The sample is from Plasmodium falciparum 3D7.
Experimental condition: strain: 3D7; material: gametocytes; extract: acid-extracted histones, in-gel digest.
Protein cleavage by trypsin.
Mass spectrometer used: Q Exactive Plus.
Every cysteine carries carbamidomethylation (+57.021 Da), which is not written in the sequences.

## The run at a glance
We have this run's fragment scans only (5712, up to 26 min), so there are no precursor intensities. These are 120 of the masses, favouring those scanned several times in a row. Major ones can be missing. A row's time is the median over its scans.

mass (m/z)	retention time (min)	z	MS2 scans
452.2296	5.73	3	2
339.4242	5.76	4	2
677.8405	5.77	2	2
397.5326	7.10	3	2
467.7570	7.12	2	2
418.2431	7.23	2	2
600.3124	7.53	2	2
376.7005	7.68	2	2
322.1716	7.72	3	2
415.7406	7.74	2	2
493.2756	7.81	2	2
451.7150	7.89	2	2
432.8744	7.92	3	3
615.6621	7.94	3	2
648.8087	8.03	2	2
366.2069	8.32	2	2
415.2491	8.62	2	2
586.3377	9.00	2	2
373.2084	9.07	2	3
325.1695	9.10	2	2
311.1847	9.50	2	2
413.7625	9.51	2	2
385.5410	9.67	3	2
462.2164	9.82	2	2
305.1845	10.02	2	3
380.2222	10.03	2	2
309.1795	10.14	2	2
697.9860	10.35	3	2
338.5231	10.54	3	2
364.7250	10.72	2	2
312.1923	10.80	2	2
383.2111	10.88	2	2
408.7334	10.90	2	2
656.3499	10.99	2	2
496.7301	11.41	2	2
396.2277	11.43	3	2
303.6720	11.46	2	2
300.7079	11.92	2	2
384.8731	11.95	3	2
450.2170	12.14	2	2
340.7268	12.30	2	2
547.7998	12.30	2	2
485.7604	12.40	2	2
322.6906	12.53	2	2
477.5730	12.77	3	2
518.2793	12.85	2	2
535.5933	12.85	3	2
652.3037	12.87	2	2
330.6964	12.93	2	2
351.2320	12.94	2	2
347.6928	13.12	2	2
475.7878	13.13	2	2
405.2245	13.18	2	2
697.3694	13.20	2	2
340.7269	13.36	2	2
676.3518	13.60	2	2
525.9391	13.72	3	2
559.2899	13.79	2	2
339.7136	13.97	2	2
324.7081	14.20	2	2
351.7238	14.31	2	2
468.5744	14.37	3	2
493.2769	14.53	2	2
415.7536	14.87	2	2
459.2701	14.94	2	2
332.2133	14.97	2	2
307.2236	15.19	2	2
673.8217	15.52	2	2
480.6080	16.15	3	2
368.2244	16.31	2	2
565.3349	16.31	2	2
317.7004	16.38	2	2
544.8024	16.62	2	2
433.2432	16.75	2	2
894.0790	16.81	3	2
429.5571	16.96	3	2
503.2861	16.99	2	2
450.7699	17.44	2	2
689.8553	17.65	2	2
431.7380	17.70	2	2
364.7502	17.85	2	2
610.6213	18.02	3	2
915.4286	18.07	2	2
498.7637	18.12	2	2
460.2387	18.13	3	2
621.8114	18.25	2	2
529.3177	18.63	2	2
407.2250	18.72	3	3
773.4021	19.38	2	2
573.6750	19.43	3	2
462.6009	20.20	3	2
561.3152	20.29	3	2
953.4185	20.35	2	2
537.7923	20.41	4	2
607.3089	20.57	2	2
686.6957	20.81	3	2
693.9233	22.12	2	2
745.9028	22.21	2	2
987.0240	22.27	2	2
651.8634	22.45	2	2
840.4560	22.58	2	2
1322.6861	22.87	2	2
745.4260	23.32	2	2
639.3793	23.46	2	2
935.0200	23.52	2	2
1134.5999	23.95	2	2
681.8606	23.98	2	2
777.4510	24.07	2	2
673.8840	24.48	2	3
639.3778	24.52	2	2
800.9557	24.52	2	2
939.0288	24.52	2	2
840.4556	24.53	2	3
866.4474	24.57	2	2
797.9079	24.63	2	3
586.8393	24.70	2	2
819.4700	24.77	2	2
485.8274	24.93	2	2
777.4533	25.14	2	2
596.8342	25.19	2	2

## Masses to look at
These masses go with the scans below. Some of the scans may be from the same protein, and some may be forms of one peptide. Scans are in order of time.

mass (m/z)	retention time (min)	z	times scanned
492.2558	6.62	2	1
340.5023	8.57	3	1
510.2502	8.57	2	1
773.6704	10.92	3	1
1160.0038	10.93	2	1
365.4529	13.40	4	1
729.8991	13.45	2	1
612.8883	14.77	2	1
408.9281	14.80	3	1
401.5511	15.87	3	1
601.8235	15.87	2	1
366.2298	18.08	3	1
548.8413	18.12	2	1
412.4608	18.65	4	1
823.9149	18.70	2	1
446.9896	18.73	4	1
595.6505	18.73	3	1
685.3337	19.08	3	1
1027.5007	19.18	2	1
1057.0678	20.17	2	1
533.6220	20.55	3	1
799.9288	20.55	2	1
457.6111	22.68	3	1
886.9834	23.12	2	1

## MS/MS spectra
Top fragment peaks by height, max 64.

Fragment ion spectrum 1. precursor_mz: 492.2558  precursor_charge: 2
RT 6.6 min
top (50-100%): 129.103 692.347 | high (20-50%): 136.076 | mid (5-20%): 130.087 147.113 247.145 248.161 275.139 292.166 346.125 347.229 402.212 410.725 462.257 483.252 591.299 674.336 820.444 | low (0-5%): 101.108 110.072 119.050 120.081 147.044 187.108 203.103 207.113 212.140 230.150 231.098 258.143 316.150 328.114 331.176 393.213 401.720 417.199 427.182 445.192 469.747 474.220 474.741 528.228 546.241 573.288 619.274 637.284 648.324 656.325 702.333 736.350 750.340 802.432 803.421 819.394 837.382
Match: YKTEDVTK - 99%
Source protein: RNA helicase (PF3D7_0320800, O97285)
Marked peaks:
101.108 → K immonium
129.103 → y1-H2O
130.087 → y1-NH3
136.076 → Y immonium
147.113 → y1
203.103 → internal TE-CO
230.150 → y2-H2O
231.098 → internal TE
248.161 → y2
275.139 → b2-NH3
292.166 → b2
316.150 → internal DVT
328.114 → internal TED-H2O
346.125 → internal TED
347.229 → y3
393.213 → b3
401.720 → y7-H2O++
402.212 → y7-NH3++
410.725 → y7++
445.192 → internal TEDV
462.257 → y4
474.220 → internal KTED
483.252 → p-H2O++
573.288 → y5-H2O
591.299 → y5
619.274 → b5-H2O
637.284 → b5
674.336 → y6-H2O
692.347 → y6
736.350 → b6
802.432 → y7-H2O
803.421 → y7-NH3
819.394 → b7-H2O
820.444 → y7

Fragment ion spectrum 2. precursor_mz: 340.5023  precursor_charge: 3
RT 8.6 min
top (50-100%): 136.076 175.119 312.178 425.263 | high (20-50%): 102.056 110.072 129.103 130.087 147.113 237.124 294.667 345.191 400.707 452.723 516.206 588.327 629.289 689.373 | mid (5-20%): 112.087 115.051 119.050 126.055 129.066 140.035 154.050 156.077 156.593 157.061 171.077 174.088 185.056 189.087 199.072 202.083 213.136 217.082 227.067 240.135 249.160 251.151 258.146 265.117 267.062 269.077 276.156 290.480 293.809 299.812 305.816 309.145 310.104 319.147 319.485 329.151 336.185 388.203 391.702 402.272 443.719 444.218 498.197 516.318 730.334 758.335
Match: NSETYLHR - 99%
Source protein: RNA helicase (PF3D7_0320800, O97285)
Marked peaks:
102.056 → E immonium
110.072 → H immonium
112.087 → R-NH3 immonium
136.076 → Y immonium
156.593 → y2++
174.088 → a2
175.119 → y1
185.056 → b2-NH3
189.087 → internal SE-CO
199.072 → internal SE-H2O
202.083 → b2
213.136 → y3++
217.082 → internal SE
237.124 → internal TY-CO
251.151 → internal LH
265.117 → internal TY
294.667 → y4++
312.178 → y2
336.185 → y5-H2O++
345.191 → y5++
400.707 → y6-H2O++
425.263 → y3
444.218 → y7-H2O++
588.327 → y4
689.373 → y5

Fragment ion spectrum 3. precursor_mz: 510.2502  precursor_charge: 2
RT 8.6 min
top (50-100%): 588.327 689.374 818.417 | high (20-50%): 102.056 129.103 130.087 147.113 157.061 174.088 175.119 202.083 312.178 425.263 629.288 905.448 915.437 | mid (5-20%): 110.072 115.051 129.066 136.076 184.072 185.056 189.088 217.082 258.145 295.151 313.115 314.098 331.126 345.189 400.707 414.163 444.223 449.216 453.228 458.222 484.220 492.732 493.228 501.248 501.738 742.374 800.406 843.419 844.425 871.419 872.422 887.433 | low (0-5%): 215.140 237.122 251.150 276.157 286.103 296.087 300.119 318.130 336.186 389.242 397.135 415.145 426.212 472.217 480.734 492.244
The same neutral mass as scan 2, in a different charge state and at about the same time. Shared peaks include scan 2's b2, y1, y2, y3, y4, y5 and y5++.
Match: NSETYLHR - 99%
Source protein: RNA helicase (PF3D7_0320800, O97285)
Marked peaks:
102.056 → E immonium
110.072 → H immonium
136.076 → Y immonium
174.088 → a2
175.119 → y1
184.072 → b2-H2O
185.056 → b2-NH3
189.088 → internal SE-CO
202.083 → b2
217.082 → internal SE
251.150 → internal LH
295.151 → y2-NH3
300.119 → internal SET-H2O
312.178 → y2
313.115 → b3-H2O
314.098 → b3-NH3
318.130 → internal SET
331.126 → b3
336.186 → y5-H2O++
345.189 → y5++
400.707 → y6-H2O++
414.163 → b4-H2O
415.145 → b4-NH3
425.263 → y3
444.223 → y7-H2O++
453.228 → y7++
501.248 → p-H2O++
501.738 → p-NH3++
588.327 → y4
689.374 → y5
800.406 → y6-H2O
818.417 → y6
887.433 → y7-H2O
905.448 → y7

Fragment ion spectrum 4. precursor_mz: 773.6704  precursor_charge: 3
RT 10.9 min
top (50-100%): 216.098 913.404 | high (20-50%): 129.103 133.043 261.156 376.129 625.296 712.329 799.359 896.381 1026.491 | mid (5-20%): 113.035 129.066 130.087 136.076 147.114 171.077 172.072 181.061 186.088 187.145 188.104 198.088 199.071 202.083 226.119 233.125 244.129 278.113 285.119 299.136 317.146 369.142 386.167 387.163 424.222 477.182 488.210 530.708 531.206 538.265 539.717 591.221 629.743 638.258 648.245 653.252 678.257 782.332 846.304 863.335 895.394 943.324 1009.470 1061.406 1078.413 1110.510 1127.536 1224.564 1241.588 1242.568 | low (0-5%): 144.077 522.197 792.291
Match: TNCTNSNANTNTLNSSSNYNK - 99%
Source protein: RNA helicase (PF3D7_0320800, O97285)
Marked peaks:
129.103 → y1-H2O
130.087 → y1-NH3
133.043 → C(cam) immonium
136.076 → Y immonium
147.114 → y1
186.088 → internal NA
188.104 → a2
198.088 → b2-H2O
199.071 → b2-NH3
202.083 → internal NS
216.098 → b2
244.129 → y2-NH3
261.156 → y2
278.113 → internal NY
299.136 → internal TNT-H2O
317.146 → internal TNT
376.129 → b3
387.163 → internal NSNA
424.222 → y3
477.182 → b4
538.265 → y4
591.221 → b5
625.296 → y5
678.257 → b6
712.329 → y6
782.332 → y7-NH3
792.291 → b7
799.359 → y7
846.304 → b8-NH3
863.335 → b8
895.394 → y8-H2O
896.381 → y8-NH3
913.404 → y8
1009.470 → y9-NH3
1026.491 → y9
1061.406 → b10-NH3
1078.413 → b10
1110.510 → y10-NH3
1127.536 → y10
1224.564 → y11-NH3
1241.588 → y11

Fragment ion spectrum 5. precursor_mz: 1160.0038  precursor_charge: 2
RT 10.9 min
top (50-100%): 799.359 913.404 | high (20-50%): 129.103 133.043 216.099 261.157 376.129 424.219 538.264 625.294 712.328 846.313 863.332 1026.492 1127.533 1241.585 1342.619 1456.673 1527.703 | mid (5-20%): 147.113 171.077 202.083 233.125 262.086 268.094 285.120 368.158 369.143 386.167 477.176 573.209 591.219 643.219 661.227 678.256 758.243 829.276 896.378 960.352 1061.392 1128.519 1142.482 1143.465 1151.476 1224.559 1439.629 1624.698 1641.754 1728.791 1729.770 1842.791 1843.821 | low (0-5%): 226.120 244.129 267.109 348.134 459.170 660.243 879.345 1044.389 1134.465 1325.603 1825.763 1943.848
The same neutral mass as scan 4, at another charge and at about the same time. The peaks in common include that scan's y4, y5, y6, y7, y8, y9, y10 and y11.
Match: TNCTNSNANTNTLNSSSNYNK - 99%
Source protein: RNA helicase (PF3D7_0320800, O97285)
Marked peaks:
129.103 → y1-H2O
133.043 → C(cam) immonium
147.113 → y1
202.083 → internal NS
216.099 → b2
244.129 → y2-NH3
261.157 → y2
262.086 → internal CT
348.134 → a3
376.129 → b3
424.219 → y3
459.170 → b4-H2O
477.176 → b4
538.264 → y4
573.209 → b5-H2O
591.219 → b5
625.294 → y5
660.243 → b6-H2O
661.227 → b6-NH3
678.256 → b6
712.328 → y6
799.359 → y7
846.313 → b8-NH3
863.332 → b8
896.378 → y8-NH3
913.404 → y8
960.352 → b9-NH3
1026.492 → y9
1061.392 → b10-NH3
1127.533 → y10
1151.476 → p-NH3++
1224.559 → y11-NH3
1241.585 → y11
1325.603 → y12-NH3
1342.619 → y12
1439.629 → y13-NH3
1456.673 → y13
1527.703 → y14
1641.754 → y15
1728.791 → y16
1943.848 → y18

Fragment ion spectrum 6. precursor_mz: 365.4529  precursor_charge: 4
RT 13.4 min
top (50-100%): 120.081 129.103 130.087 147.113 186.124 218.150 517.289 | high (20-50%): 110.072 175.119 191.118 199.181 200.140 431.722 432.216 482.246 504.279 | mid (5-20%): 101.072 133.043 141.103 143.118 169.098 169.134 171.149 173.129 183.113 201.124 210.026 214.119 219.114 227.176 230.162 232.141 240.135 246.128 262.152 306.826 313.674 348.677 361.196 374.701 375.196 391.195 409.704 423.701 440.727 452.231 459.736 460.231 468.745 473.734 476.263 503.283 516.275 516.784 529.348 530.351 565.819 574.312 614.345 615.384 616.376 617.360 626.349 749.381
Match: QKVHCLNTLFAK - 90%
Source protein: RNA helicase (PF3D7_0320800, O97285)
Marked peaks:
101.072 → a1
110.072 → H immonium
120.081 → F immonium
129.103 → y1-H2O
130.087 → y1-NH3
133.043 → C(cam) immonium
147.113 → y1
183.113 → y3++
200.140 → y2-H2O
201.124 → y2-NH3
218.150 → y2
240.135 → b2-NH3
361.196 → p-NH3++++
374.701 → b6-H2O++
375.196 → b6-NH3++
431.722 → b7-H2O++
432.216 → b7-NH3++
440.727 → b7++
476.263 → b4-NH3
482.246 → b8-H2O++
749.381 → b6-NH3

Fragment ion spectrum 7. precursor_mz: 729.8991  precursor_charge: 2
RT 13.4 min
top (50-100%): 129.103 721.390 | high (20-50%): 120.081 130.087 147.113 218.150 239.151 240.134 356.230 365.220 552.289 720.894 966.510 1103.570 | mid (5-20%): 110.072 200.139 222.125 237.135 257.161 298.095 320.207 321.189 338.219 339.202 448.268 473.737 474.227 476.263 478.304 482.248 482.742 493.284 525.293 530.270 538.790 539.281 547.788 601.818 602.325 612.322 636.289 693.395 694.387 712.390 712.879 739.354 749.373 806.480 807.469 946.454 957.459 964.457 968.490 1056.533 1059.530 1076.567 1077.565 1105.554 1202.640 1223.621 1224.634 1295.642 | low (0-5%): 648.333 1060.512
Match: QKVHCLNTLFAK - 99%
Source protein: RNA helicase (PF3D7_0320800, O97285)
Marked peaks:
110.072 → H immonium
120.081 → F immonium
129.103 → y1-H2O
130.087 → y1-NH3
147.113 → y1
200.139 → y2-H2O
218.150 → y2
237.135 → internal VH
239.151 → b2-H2O
240.134 → b2-NH3
257.161 → b2
298.095 → internal HC
338.219 → b3-H2O
339.202 → b3-NH3
356.230 → b3
365.220 → y3
476.263 → b4-NH3
478.304 → y4
482.248 → b8-H2O++
482.742 → b8-NH3++
493.284 → b4
538.790 → b9-H2O++
539.281 → b9-NH3++
552.289 → y9++
601.818 → y10++
612.322 → b10-H2O++
636.289 → b5-NH3
648.333 → b11-NH3++
693.395 → y6
720.894 → p-H2O++
721.390 → p-NH3++
749.373 → b6-NH3
806.480 → y7
966.510 → y8
1076.567 → b9-H2O
1103.570 → y9
1202.640 → y10
1224.634 → b10-NH3

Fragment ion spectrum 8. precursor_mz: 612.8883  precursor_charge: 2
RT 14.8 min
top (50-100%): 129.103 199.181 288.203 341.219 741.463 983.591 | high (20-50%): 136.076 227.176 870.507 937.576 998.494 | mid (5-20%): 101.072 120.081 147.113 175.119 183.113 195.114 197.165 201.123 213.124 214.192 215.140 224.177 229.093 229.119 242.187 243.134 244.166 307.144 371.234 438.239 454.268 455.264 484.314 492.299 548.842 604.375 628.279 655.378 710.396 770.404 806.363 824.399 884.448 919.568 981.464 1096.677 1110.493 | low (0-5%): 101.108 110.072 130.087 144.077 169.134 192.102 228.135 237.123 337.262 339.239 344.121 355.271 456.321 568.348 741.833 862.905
Match: KILEPLKDLR - 99%
Source protein: RNA helicase (PF3D7_0320800, O97285)
Marked peaks:
101.108 → a1
175.119 → y1
214.192 → a2
224.177 → b2-H2O
242.187 → b2
288.203 → y2
337.262 → b3-H2O
339.239 → internal PLK
355.271 → b3
371.234 → y6++
454.268 → internal PLKD
456.321 → a4
484.314 → b4
492.299 → y8++
548.842 → y9++
604.375 → p-NH3++
741.463 → y6
870.507 → y7
919.568 → b8-H2O
937.576 → b8
983.591 → y8
1096.677 → y9
Apparently also in the isolation window: LINNDSINPPK, 2+, precursor 612.83. Ions: y1 147.113, b2 227.176, y2 244.166, b3 341.219, b4 455.264, y5 568.348, y6 655.378, b7 770.404, b8 884.448, y9 998.494

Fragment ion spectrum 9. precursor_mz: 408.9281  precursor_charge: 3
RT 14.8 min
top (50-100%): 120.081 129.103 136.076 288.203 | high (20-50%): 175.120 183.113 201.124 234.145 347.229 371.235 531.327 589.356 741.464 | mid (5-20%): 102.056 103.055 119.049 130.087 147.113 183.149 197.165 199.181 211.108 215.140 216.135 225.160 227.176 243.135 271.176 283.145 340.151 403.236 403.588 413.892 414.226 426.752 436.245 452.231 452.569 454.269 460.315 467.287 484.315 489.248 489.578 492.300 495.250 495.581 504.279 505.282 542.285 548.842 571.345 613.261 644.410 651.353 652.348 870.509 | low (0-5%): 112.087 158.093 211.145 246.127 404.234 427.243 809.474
The same neutral mass as scan 8, at another charge and at about the same time. Shared peaks include that scan's b4, y1, y2, y6, y6++, y7, y8++ and y9++.
Match: KILEPLKDLR - 99%
Source protein: RNA helicase (PF3D7_0320800, O97285)
Marked peaks:
102.056 → E immonium
112.087 → R-NH3 immonium
158.093 → y1-NH3
175.120 → y1
225.160 → b2-NH3
234.145 → b4-NH3++
271.176 → y2-NH3
288.203 → y2
371.235 → y6++
403.236 → y3
426.752 → y7-H2O++
427.243 → y7-NH3++
454.269 → internal PLKD
467.287 → b4-NH3
484.315 → b4
492.300 → y8++
531.327 → y4
548.842 → y9++
644.410 → y5
741.464 → y6
870.509 → y7

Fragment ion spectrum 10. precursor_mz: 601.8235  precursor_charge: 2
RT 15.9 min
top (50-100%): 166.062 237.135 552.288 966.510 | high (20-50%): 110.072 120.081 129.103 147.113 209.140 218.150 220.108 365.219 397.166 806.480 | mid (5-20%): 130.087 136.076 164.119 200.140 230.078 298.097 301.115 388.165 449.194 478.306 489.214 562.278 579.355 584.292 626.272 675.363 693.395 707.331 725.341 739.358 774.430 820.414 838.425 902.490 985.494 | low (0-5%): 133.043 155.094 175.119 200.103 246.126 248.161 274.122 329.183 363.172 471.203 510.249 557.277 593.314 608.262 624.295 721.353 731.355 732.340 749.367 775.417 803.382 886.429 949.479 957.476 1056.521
Compared with scan 7, the neutral mass is about 256.15 Da lighter. Recurring here: scan 7's y1, y2, y3, y4, y6, y7, y8 and y9++. Shifted by that mass: that scan's b4 to 237.135 (b2 here).
Match: VHCLNTLFAK - 99%
Source protein: RNA helicase (PF3D7_0320800, O97285)
Marked peaks:
110.072 → H immonium
120.081 → F immonium
129.103 → y1-H2O
130.087 → y1-NH3
133.043 → C(cam) immonium
147.113 → y1
200.140 → y2-H2O
209.140 → a2
218.150 → y2
237.135 → b2
246.126 → internal CL-CO
274.122 → internal CL
298.097 → internal HC
329.183 → internal LNT
363.172 → b6++
365.219 → y3
388.165 → internal CLN
397.166 → b3
478.306 → y4
489.214 → internal CLNT
510.249 → b4
552.288 → y9++
579.355 → y5
593.314 → p-NH3++
624.295 → b5
693.395 → y6
707.331 → b6-H2O
725.341 → b6
806.480 → y7
820.414 → b7-H2O
838.425 → b7
949.479 → y8-NH3
966.510 → y8
985.494 → b8

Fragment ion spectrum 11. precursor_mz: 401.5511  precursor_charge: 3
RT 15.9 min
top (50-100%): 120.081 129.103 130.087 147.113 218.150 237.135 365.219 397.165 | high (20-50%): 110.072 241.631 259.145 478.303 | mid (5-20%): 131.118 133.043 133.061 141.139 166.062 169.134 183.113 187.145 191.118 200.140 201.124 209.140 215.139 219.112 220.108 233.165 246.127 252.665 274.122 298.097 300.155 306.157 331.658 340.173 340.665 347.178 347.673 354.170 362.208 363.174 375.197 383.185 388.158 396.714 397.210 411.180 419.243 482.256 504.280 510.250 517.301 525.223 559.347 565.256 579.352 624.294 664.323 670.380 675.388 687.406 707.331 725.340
The same neutral mass as scan 10, at another charge and at about the same time. Shared peaks include scan 10's b5, b6, b6++, y1, y2, y3, y4 and y5.
Match: VHCLNTLFAK - 99%
Source protein: RNA helicase (PF3D7_0320800, O97285)
Marked peaks:
110.072 → H immonium
120.081 → F immonium
129.103 → y1-H2O
130.087 → y1-NH3
133.043 → C(cam) immonium
147.113 → y1
183.113 → y3++
187.145 → internal TL-CO
191.118 → internal FA-CO
200.140 → y2-H2O
201.124 → y2-NH3
209.140 → a2
215.139 → internal TL
218.150 → y2
219.112 → internal FA
237.135 → b2
246.127 → internal CL-CO
274.122 → internal CL
298.097 → internal HC
354.170 → b6-H2O++
362.208 → internal TLF
363.174 → b6++
365.219 → y3
397.165 → b3
411.180 → internal HCL
478.303 → y4
482.256 → a4
510.250 → b4
525.223 → internal HCLN
579.352 → y5
624.294 → b5
675.388 → y6-H2O
707.331 → b6-H2O
725.340 → b6

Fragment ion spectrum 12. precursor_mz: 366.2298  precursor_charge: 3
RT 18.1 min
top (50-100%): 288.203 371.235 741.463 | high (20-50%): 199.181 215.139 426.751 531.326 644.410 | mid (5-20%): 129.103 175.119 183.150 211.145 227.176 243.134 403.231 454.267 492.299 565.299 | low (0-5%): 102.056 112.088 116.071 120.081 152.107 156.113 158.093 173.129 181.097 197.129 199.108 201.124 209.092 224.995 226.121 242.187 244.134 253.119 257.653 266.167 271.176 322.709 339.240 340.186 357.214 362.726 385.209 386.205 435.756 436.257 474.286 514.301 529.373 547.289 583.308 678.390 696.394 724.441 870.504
Relative to scan 8, the neutral mass is about 128.09 Da lighter. Recurring here: that scan's y1, y2, y6, y6++, y7 and y8++. Shifted by that mass: scan 8's b3 to 227.176 (b2 here).
Match: ILEPLKDLR - 99%
Source protein: RNA helicase (PF3D7_0320800, O97285)
Marked peaks:
102.056 → E immonium
112.088 → R-NH3 immonium
158.093 → y1-NH3
175.119 → y1
183.150 → internal PL-CO
199.181 → a2
211.145 → internal PL
215.139 → internal LE-CO
227.176 → b2
242.187 → internal LK
243.134 → internal LE
257.653 → y4-NH3++
266.167 → y4++
271.176 → y2-NH3
288.203 → y2
322.709 → y5++
339.240 → internal PLK
340.186 → internal LEP
357.214 → internal LKD
362.726 → y6-NH3++
371.235 → y6++
386.205 → y3-NH3
403.231 → y3
426.751 → y7-H2O++
435.756 → y7++
454.267 → internal PLKD
492.299 → y8++
514.301 → y4-NH3
531.326 → y4
644.410 → y5
724.441 → y6-NH3
741.463 → y6
870.504 → y7

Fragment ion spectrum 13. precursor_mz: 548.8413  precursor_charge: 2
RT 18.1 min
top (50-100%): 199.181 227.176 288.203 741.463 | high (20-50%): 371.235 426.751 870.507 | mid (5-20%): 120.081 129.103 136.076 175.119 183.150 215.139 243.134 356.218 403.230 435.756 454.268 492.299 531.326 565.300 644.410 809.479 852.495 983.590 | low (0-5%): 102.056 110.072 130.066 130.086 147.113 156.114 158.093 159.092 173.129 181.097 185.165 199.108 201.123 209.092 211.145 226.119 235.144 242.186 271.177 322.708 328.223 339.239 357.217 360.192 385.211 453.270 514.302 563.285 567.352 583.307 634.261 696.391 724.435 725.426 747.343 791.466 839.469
Same neutral mass as scan 12, in a different charge state and at about the same time. Shared peaks include that scan's y4, y5, y5++, y6, y6++, y7, y7++ and y8++.
Match: ILEPLKDLR - 99%
Source protein: RNA helicase (PF3D7_0320800, O97285)
Marked peaks:
102.056 → E immonium
158.093 → y1-NH3
175.119 → y1
183.150 → internal PL-CO
199.181 → a2
211.145 → internal PL
215.139 → internal LE-CO
227.176 → b2
242.186 → internal LK
243.134 → internal LE
271.177 → y2-NH3
288.203 → y2
322.708 → y5++
328.223 → a3
339.239 → internal PLK
356.218 → b3
371.235 → y6++
403.230 → y3
426.751 → y7-H2O++
435.756 → y7++
453.270 → b4
454.268 → internal PLKD
492.299 → y8++
514.302 → y4-NH3
531.326 → y4
567.352 → internal PLKDL
644.410 → y5
724.435 → y6-NH3
741.463 → y6
791.466 → b7-H2O
809.479 → b7
852.495 → y7-H2O
870.507 → y7
983.590 → y8

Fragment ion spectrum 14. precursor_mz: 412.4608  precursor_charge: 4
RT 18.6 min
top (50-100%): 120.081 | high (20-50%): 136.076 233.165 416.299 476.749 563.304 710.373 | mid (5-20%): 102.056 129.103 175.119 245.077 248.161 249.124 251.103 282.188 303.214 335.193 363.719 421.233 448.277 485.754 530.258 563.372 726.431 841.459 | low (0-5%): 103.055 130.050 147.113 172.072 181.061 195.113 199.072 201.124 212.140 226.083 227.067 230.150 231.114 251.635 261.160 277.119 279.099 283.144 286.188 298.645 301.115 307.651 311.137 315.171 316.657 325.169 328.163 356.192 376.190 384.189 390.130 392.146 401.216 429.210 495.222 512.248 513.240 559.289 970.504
Match: TKGNEFEDYFLKR - 98%
Source protein: RNA helicase (PF3D7_0320800, O97285)
Marked peaks:
102.056 → E immonium
120.081 → F immonium
136.076 → Y immonium
172.072 → internal GN
175.119 → y1
212.140 → b2-H2O
227.067 → internal ED-H2O
230.150 → b2
233.165 → internal FL-CO
245.077 → internal ED
249.124 → internal EF-CO
251.103 → internal DY-CO
261.160 → internal FL
277.119 → internal EF
279.099 → internal DY
282.188 → y4++
283.144 → internal YF-CO
286.188 → y2-NH3
301.115 → internal GNE
303.214 → y2
311.137 → internal YF
363.719 → y5++
384.189 → b4-NH3
392.146 → internal FED
401.216 → b4
416.299 → y3
421.233 → y6++
429.210 → internal KGNE
476.749 → y7-H2O++
485.754 → y7++
512.248 → b5-H2O
530.258 → b5
559.289 → y8++
563.372 → y4
726.431 → y5
841.459 → y6
970.504 → y7

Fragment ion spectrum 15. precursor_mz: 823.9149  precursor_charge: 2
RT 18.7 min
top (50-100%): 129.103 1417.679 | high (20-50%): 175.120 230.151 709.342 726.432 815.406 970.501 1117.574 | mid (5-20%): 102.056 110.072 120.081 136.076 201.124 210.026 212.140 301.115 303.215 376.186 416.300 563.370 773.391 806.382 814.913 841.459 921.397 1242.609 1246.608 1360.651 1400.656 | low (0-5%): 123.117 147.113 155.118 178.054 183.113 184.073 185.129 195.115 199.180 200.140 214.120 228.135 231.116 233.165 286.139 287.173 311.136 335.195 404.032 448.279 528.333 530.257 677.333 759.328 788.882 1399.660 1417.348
Same neutral mass as scan 14, in a different charge state and at about the same time. Shared peaks include that scan's b5, y1, y2, y3, y4, y5, y6 and y7.
Match: TKGNEFEDYFLKR - 99%
Source protein: RNA helicase (PF3D7_0320800, O97285)
Marked peaks:
102.056 → E immonium
120.081 → F immonium
136.076 → Y immonium
175.120 → y1
212.140 → b2-H2O
230.151 → b2
287.173 → b3
301.115 → internal GNE
303.215 → y2
416.300 → y3
530.257 → b5
563.370 → y4
677.333 → b6
709.342 → y11++
726.432 → y5
773.391 → y12++
814.913 → p-H2O++
815.406 → p-NH3++
841.459 → y6
921.397 → b8
970.501 → y7
1117.574 → y8
1246.608 → y9
1360.651 → y10
1399.660 → y11-H2O
1400.656 → y11-NH3
1417.679 → y11

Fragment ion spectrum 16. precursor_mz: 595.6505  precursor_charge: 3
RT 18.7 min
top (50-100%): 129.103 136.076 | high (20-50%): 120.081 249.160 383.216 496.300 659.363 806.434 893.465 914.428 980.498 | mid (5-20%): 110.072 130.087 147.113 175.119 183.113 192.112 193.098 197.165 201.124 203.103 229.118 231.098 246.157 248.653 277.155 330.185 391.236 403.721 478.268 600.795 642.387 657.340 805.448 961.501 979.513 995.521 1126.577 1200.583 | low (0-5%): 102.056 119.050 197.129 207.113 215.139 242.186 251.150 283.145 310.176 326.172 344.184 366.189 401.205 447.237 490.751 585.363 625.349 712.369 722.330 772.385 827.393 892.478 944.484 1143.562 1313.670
Match: KITELGYSSFYIHAR - 99%
Source protein: RNA helicase (PF3D7_0320800, O97285)
Marked peaks:
102.056 → E immonium
110.072 → H immonium
120.081 → F immonium
136.076 → Y immonium
175.119 → y1
192.112 → y3++
197.129 → internal IT-H2O
203.103 → internal TE-CO
215.139 → internal IT
231.098 → internal TE
242.186 → b2
246.157 → y2
248.653 → y4++
249.160 → internal YI-CO
251.150 → internal IH
277.155 → internal YI
326.172 → internal ITE-H2O
330.185 → y5++
344.184 → internal ITE
366.189 → y3-NH3
383.216 → y3
401.205 → internal TELG
403.721 → y6++
447.237 → y7++
490.751 → y8++
496.300 → y4
585.363 → b5
600.795 → y10++
642.387 → b6
657.340 → y11++
659.363 → y5
772.385 → y13++
805.448 → b7
806.434 → y6
892.478 → b8
893.465 → y7
961.501 → b9-H2O
979.513 → b9
980.498 → y8
1126.577 → b10
1143.562 → y9
1200.583 → y10
1313.670 → y11

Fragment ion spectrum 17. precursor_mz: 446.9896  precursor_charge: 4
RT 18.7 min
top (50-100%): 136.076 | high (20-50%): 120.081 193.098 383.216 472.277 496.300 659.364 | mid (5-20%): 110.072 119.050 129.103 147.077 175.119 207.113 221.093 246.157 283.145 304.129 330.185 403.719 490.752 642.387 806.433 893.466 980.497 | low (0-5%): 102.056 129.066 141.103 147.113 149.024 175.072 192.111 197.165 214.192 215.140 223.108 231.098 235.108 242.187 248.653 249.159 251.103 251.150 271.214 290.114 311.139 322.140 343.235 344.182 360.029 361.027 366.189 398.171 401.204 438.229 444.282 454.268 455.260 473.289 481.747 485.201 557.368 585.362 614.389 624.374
Same neutral mass as scan 16, at another charge and at about the same time. Shared peaks include scan 16's y4++, y5, y5++, y6, y6++, y7, y8 and y8++.
Match: KITELGYSSFYIHAR - 99%
Source protein: RNA helicase (PF3D7_0320800, O97285)
Marked peaks:
102.056 → E immonium
110.072 → H immonium
120.081 → F immonium
136.076 → Y immonium
147.077 → internal SS-CO
175.072 → internal SS
175.119 → y1
192.111 → y3++
193.098 → internal GY-CO
207.113 → internal SF-CO
214.192 → a2
215.140 → internal IT
221.093 → internal GY
223.108 → internal YS-CO
231.098 → internal TE
235.108 → internal SF
242.187 → b2
246.157 → y2
248.653 → y4++
251.103 → internal YS
251.150 → internal IH
283.145 → internal FY-CO
304.129 → internal SSF-H2O
311.139 → internal FY
322.140 → internal SSF
330.185 → y5++
343.235 → b3
344.182 → internal ITE
366.189 → y3-NH3
383.216 → y3
398.171 → internal SFY
401.204 → internal TELG
403.719 → y6++
438.229 → b8-NH3++
444.282 → a4
454.268 → b4-H2O
472.277 → b4
481.747 → b9-NH3++
485.201 → internal YSSF
490.752 → y8++
496.300 → y4
557.368 → a5
585.362 → b5
614.389 → a6
624.374 → b6-H2O
642.387 → b6
659.364 → y5
806.433 → y6
893.466 → y7
980.497 → y8

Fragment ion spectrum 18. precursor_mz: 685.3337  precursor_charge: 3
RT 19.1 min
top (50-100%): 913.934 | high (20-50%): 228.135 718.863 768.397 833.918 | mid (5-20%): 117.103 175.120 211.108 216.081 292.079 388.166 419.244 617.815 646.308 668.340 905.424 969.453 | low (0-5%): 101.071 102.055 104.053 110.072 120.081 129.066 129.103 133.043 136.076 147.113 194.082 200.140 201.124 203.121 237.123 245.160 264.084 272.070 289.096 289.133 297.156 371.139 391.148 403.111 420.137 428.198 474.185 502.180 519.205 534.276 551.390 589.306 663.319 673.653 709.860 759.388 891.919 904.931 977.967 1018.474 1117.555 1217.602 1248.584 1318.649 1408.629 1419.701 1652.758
Match: VQCMVTTGGTSLREDIMR - 99%
Source protein: RNA helicase (PF3D7_0320800, O97285)
Marked peaks:
101.071 → Q immonium
102.055 → E immonium
104.053 → M immonium
133.043 → C(cam) immonium
175.120 → y1
200.140 → a2
201.124 → internal VT
211.108 → b2-NH3
228.135 → b2
264.084 → internal CM-CO
289.096 → internal QC
289.133 → y2-NH3
292.079 → internal CM
371.139 → b3-NH3
388.166 → b3
391.148 → internal CMV
419.244 → y3
420.137 → internal QCM
502.180 → b4-NH3
519.205 → b4
534.276 → y4
589.306 → y10++
617.815 → y11++
663.319 → y5
668.340 → y12++
709.860 → y13-H2O++
718.863 → y13++
759.388 → y14-H2O++
768.397 → y14++
833.918 → y15++
904.931 → y16-H2O++
905.424 → y16-NH3++
913.934 → y16++
969.453 → y17-NH3++
977.967 → y17++
1217.602 → y11-NH3
1318.649 → y12-NH3
1419.701 → y13-NH3

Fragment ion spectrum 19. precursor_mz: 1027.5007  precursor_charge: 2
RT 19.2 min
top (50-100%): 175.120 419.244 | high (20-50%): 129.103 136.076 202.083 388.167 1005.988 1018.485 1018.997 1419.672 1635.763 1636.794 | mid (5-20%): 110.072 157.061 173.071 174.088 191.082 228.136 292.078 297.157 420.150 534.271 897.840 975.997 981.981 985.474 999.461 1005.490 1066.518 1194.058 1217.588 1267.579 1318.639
Same neutral mass as scan 18, in a different charge state and at about the same time. The peaks in common include that scan's b2, b3, y1, y3 and y4.
Match: VQCMVTTGGTSLREDIMR - 90%
Source protein: RNA helicase (PF3D7_0320800, O97285)
Marked peaks:
175.120 → y1
228.136 → b2
292.078 → internal CM
388.167 → b3
419.244 → y3
534.271 → y4
1018.485 → p-H2O++
1018.997 → p-NH3++
1217.588 → b12-H2O
1318.639 → y12-NH3
1635.763 → b15

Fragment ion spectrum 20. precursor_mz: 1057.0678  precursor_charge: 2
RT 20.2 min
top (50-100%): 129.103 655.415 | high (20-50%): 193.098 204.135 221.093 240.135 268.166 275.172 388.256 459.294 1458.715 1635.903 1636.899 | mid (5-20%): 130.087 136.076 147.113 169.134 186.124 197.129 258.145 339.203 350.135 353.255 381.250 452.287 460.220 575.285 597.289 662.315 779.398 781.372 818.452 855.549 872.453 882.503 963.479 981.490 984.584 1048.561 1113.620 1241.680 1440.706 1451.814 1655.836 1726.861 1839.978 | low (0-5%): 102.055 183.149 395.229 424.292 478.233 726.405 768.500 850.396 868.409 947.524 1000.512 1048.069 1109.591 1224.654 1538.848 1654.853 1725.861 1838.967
Match: GYEKPSPIQEESIPVALAGK - 99%
Source protein: RNA helicase (PF3D7_0320800, O97285)
Marked peaks:
102.055 → E immonium
129.103 → y1-H2O
130.087 → y1-NH3
136.076 → Y immonium
147.113 → y1
169.134 → internal PV-CO
186.124 → y2-H2O
193.098 → a2
197.129 → internal PV
204.135 → y2
221.093 → b2
258.145 → y3-NH3
268.166 → internal PVA
275.172 → y3
339.203 → internal PIQ
350.135 → b3
381.250 → internal IPVA
388.256 → y4
395.229 → internal PSPI
452.287 → internal PVALA
459.294 → y5
460.220 → b4-H2O
478.233 → b4
575.285 → b5
597.289 → internal PIQEE
655.415 → y7
662.315 → b6
726.405 → y14++
768.500 → y8
818.452 → y16++
872.453 → b8
882.503 → y17++
984.584 → y10
1000.512 → b9
1048.069 → p-H2O++
1048.561 → p-NH3++
1113.620 → y11
1224.654 → y12-NH3
1241.680 → y12
1440.706 → b13-H2O
1451.814 → y14
1458.715 → b13
1538.848 → y15
1635.903 → y16
1636.899 → y16 13C
1654.853 → b15
1725.861 → b16
1726.861 → b16 13C
1838.967 → b17
1839.978 → b17 13C

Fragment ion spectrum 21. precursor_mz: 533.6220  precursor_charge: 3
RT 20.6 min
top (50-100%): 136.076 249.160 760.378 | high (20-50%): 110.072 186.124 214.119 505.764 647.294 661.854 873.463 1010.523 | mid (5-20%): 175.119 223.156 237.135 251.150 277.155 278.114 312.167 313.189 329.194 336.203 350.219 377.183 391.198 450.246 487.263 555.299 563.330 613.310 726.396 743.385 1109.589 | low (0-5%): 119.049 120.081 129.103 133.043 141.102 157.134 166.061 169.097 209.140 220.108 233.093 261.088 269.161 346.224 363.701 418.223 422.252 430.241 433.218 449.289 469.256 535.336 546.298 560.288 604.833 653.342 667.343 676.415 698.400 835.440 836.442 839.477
Match: LYNVVHILCGTPGR - 99%
Source protein: RNA helicase (PF3D7_0320800, O97285)
Marked peaks:
110.072 → H immonium
133.043 → C(cam) immonium
136.076 → Y immonium
175.119 → y1
186.124 → internal NV-CO
209.140 → internal VH-CO
214.119 → internal NV
223.156 → internal HI-CO
237.135 → internal VH
249.160 → a2
251.150 → internal HI
277.155 → b2
278.114 → internal YN
312.167 → y3-NH3
313.189 → internal NVV
329.194 → y3
336.203 → internal VVH
350.219 → internal VHI
363.701 → b6++
377.183 → internal YNV
391.198 → b3
430.241 → y4
449.289 → internal VVHI
450.246 → internal NVVH
469.256 → y5-H2O
487.263 → y5
505.764 → y9++
546.298 → y10-H2O++
555.299 → y10++
604.833 → y11++
647.294 → y6
653.342 → y12-NH3++
661.854 → y12++
698.400 → a6
726.396 → b6
743.385 → y13++
760.378 → y7
839.477 → b7
873.463 → y8
1010.523 → y9
1109.589 → y10

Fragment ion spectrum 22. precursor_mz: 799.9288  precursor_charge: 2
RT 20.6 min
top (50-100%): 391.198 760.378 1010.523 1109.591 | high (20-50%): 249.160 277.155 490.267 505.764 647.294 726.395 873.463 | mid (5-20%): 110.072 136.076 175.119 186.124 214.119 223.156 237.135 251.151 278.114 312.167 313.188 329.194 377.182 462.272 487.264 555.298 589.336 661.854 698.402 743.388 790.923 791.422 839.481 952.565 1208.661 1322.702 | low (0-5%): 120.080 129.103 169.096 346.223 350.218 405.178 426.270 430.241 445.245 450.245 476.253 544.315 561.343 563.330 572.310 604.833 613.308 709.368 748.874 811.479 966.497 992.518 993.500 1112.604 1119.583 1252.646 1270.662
The same neutral mass as scan 21, in a different charge state and at about the same time. Shared peaks include scan 21's y8, y9, y9++, y10, y10++, y11++, y12++ and y13++.
Match: LYNVVHILCGTPGR - 99%
Source protein: RNA helicase (PF3D7_0320800, O97285)
Marked peaks:
110.072 → H immonium
136.076 → Y immonium
175.119 → y1
186.124 → internal NV-CO
214.119 → internal NV
223.156 → internal HI-CO
237.135 → internal VH
249.160 → a2
251.151 → internal HI
277.155 → b2
278.114 → internal YN
312.167 → y3-NH3
313.188 → internal NVV
329.194 → y3
350.218 → internal VHI
377.182 → internal YNV
391.198 → b3
430.241 → y4
450.245 → internal NVVH
462.272 → a4
476.253 → internal YNVV
487.264 → y5
490.267 → b4
505.764 → y9++
555.298 → y10++
561.343 → a5
572.310 → b5-NH3
589.336 → b5
604.833 → y11++
647.294 → y6
661.854 → y12++
698.402 → a6
709.368 → b6-NH3
726.395 → b6
743.388 → y13++
760.378 → y7
790.923 → p-H2O++
791.422 → p-NH3++
811.479 → a7
839.481 → b7
873.463 → y8
952.565 → b8
992.518 → y9-H2O
993.500 → y9-NH3
1010.523 → y9
1109.591 → y10
1112.604 → b9
1208.661 → y11
1252.646 → b11-H2O
1270.662 → b11
1322.702 → y12

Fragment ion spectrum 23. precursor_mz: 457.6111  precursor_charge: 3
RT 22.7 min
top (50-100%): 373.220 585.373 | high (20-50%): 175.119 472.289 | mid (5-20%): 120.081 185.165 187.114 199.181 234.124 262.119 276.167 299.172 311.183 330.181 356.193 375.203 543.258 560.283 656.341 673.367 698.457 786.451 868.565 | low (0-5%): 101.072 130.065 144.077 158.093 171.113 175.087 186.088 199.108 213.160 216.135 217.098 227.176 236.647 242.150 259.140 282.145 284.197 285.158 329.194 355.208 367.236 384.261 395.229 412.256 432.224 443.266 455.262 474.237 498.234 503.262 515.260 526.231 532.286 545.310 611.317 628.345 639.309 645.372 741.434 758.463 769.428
Match: NFIQGLILVPTR - 99%
Source protein: RNA helicase (PF3D7_0320800, O97285)
Marked peaks:
101.072 → Q immonium
120.081 → F immonium
158.093 → y1-NH3
171.113 → internal GL
175.119 → y1
185.165 → internal LV-CO
186.088 → internal QG
187.114 → y3++
199.108 → internal PT
199.181 → internal LI-CO
213.160 → internal LV
227.176 → internal LI
234.124 → a2
236.647 → y4++
242.150 → internal IQ
259.140 → y2-NH3
262.119 → b2
276.167 → y2
284.197 → internal GLI
299.172 → internal IQG
355.208 → y3-H2O
356.193 → y3-NH3
373.220 → y3
375.203 → b3
412.256 → internal IQGL
455.262 → y4-NH3
472.289 → y4
503.262 → b4
532.286 → a5
543.258 → b5-NH3
560.283 → b5
585.373 → y5
645.372 → a6
656.341 → b6-NH3
673.367 → b6
698.457 → y6
758.463 → a7
769.428 → b7-NH3
786.451 → b7
868.565 → y8

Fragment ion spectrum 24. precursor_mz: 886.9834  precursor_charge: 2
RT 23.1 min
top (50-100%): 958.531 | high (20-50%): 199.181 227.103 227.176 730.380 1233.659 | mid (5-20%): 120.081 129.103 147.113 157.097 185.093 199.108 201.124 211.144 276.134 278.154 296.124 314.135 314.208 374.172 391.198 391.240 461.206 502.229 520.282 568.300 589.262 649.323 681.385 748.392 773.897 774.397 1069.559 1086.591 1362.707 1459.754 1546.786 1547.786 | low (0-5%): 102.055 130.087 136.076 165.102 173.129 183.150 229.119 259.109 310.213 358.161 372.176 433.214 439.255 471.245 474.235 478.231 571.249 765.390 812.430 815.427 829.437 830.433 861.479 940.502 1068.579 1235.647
Match: LLSPEFQPIVEELMK - 99%
Source protein: RNA helicase (PF3D7_0320800, O97285)
Marked peaks:
102.055 → E immonium
120.081 → F immonium
129.103 → y1-H2O
130.087 → y1-NH3
147.113 → y1
157.097 → internal SP-CO
173.129 → internal LS-CO
183.150 → internal PI-CO
185.093 → internal SP
199.108 → internal PE-CO
199.181 → a2
201.124 → internal LS
211.144 → internal PI
227.103 → internal PE
227.176 → b2
229.119 → internal VE
276.134 → internal FQ
278.154 → y2
296.124 → internal SPE-H2O
310.213 → internal PIV
314.135 → internal SPE
314.208 → b3
358.161 → internal VEE
372.176 → internal EEL
374.172 → internal PEF
391.240 → y3
439.255 → internal PIVE
461.206 → internal SPEF
471.245 → internal IVEE
502.229 → internal PEFQ
520.282 → y4
568.300 → internal PIVEE
649.323 → y5
681.385 → internal PIVEEL
730.380 → y12++
748.392 → y6
765.390 → y13-NH3++
773.897 → y13++
774.397 → y13++ 13C
815.427 → b7
830.433 → y14++
861.479 → y7
958.531 → y8
1068.579 → y9-H2O
1069.559 → y9-NH3
1086.591 → y9
1233.659 → y10
1362.707 → y11
1459.754 → y12
1546.786 → y13
1547.786 → y13 13C

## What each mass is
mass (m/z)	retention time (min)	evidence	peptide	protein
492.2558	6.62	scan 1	YKTEDVTK	RNA helicase (O97285)
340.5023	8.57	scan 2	NSETYLHR	RNA helicase (O97285)
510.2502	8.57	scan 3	NSETYLHR	RNA helicase (O97285)
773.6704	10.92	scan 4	TNCTNSNANTNTLNSSSNYNK	RNA helicase (O97285)
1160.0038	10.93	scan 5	TNCTNSNANTNTLNSSSNYNK	RNA helicase (O97285)
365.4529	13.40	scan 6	QKVHCLNTLFAK	RNA helicase (O97285)
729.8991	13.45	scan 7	QKVHCLNTLFAK	RNA helicase (O97285)
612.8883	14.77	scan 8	KILEPLKDLR	RNA helicase (O97285)
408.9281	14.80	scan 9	KILEPLKDLR	RNA helicase (O97285)
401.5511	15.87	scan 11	VHCLNTLFAK	RNA helicase (O97285)
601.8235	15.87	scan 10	VHCLNTLFAK	RNA helicase (O97285)
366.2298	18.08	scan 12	ILEPLKDLR	RNA helicase (O97285)
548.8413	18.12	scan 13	ILEPLKDLR	RNA helicase (O97285)
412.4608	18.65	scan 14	TKGNEFEDYFLKR	RNA helicase (O97285)
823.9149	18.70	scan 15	TKGNEFEDYFLKR	RNA helicase (O97285)
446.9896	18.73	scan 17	KITELGYSSFYIHAR	RNA helicase (O97285)
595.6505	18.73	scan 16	KITELGYSSFYIHAR	RNA helicase (O97285)
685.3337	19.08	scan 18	VQCMVTTGGTSLREDIMR	RNA helicase (O97285)
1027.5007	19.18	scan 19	VQCMVTTGGTSLREDIMR	RNA helicase (O97285)
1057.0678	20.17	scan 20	GYEKPSPIQEESIPVALAGK	RNA helicase (O97285)
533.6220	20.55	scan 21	LYNVVHILCGTPGR	RNA helicase (O97285)
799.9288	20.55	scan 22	LYNVVHILCGTPGR	RNA helicase (O97285)
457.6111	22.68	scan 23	NFIQGLILVPTR	RNA helicase (O97285)
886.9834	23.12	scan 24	LLSPEFQPIVEELMK	RNA helicase (O97285)

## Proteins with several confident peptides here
- Scans 1, 2, 3, 4, 5, 6, 7, 8, 9, 10, 11, 12, 13, 14, 15, 16, 17, 18, 19, 20, 21, 22, 23 and 24: 14 peptides of RNA helicase (PF3D7_0320800, O97285). These scans cover residues 5-25, 39-69, 79-98, 127-138, 157-188, 214-228, 283-294, 316-330 and 377-384 of its 433 residues.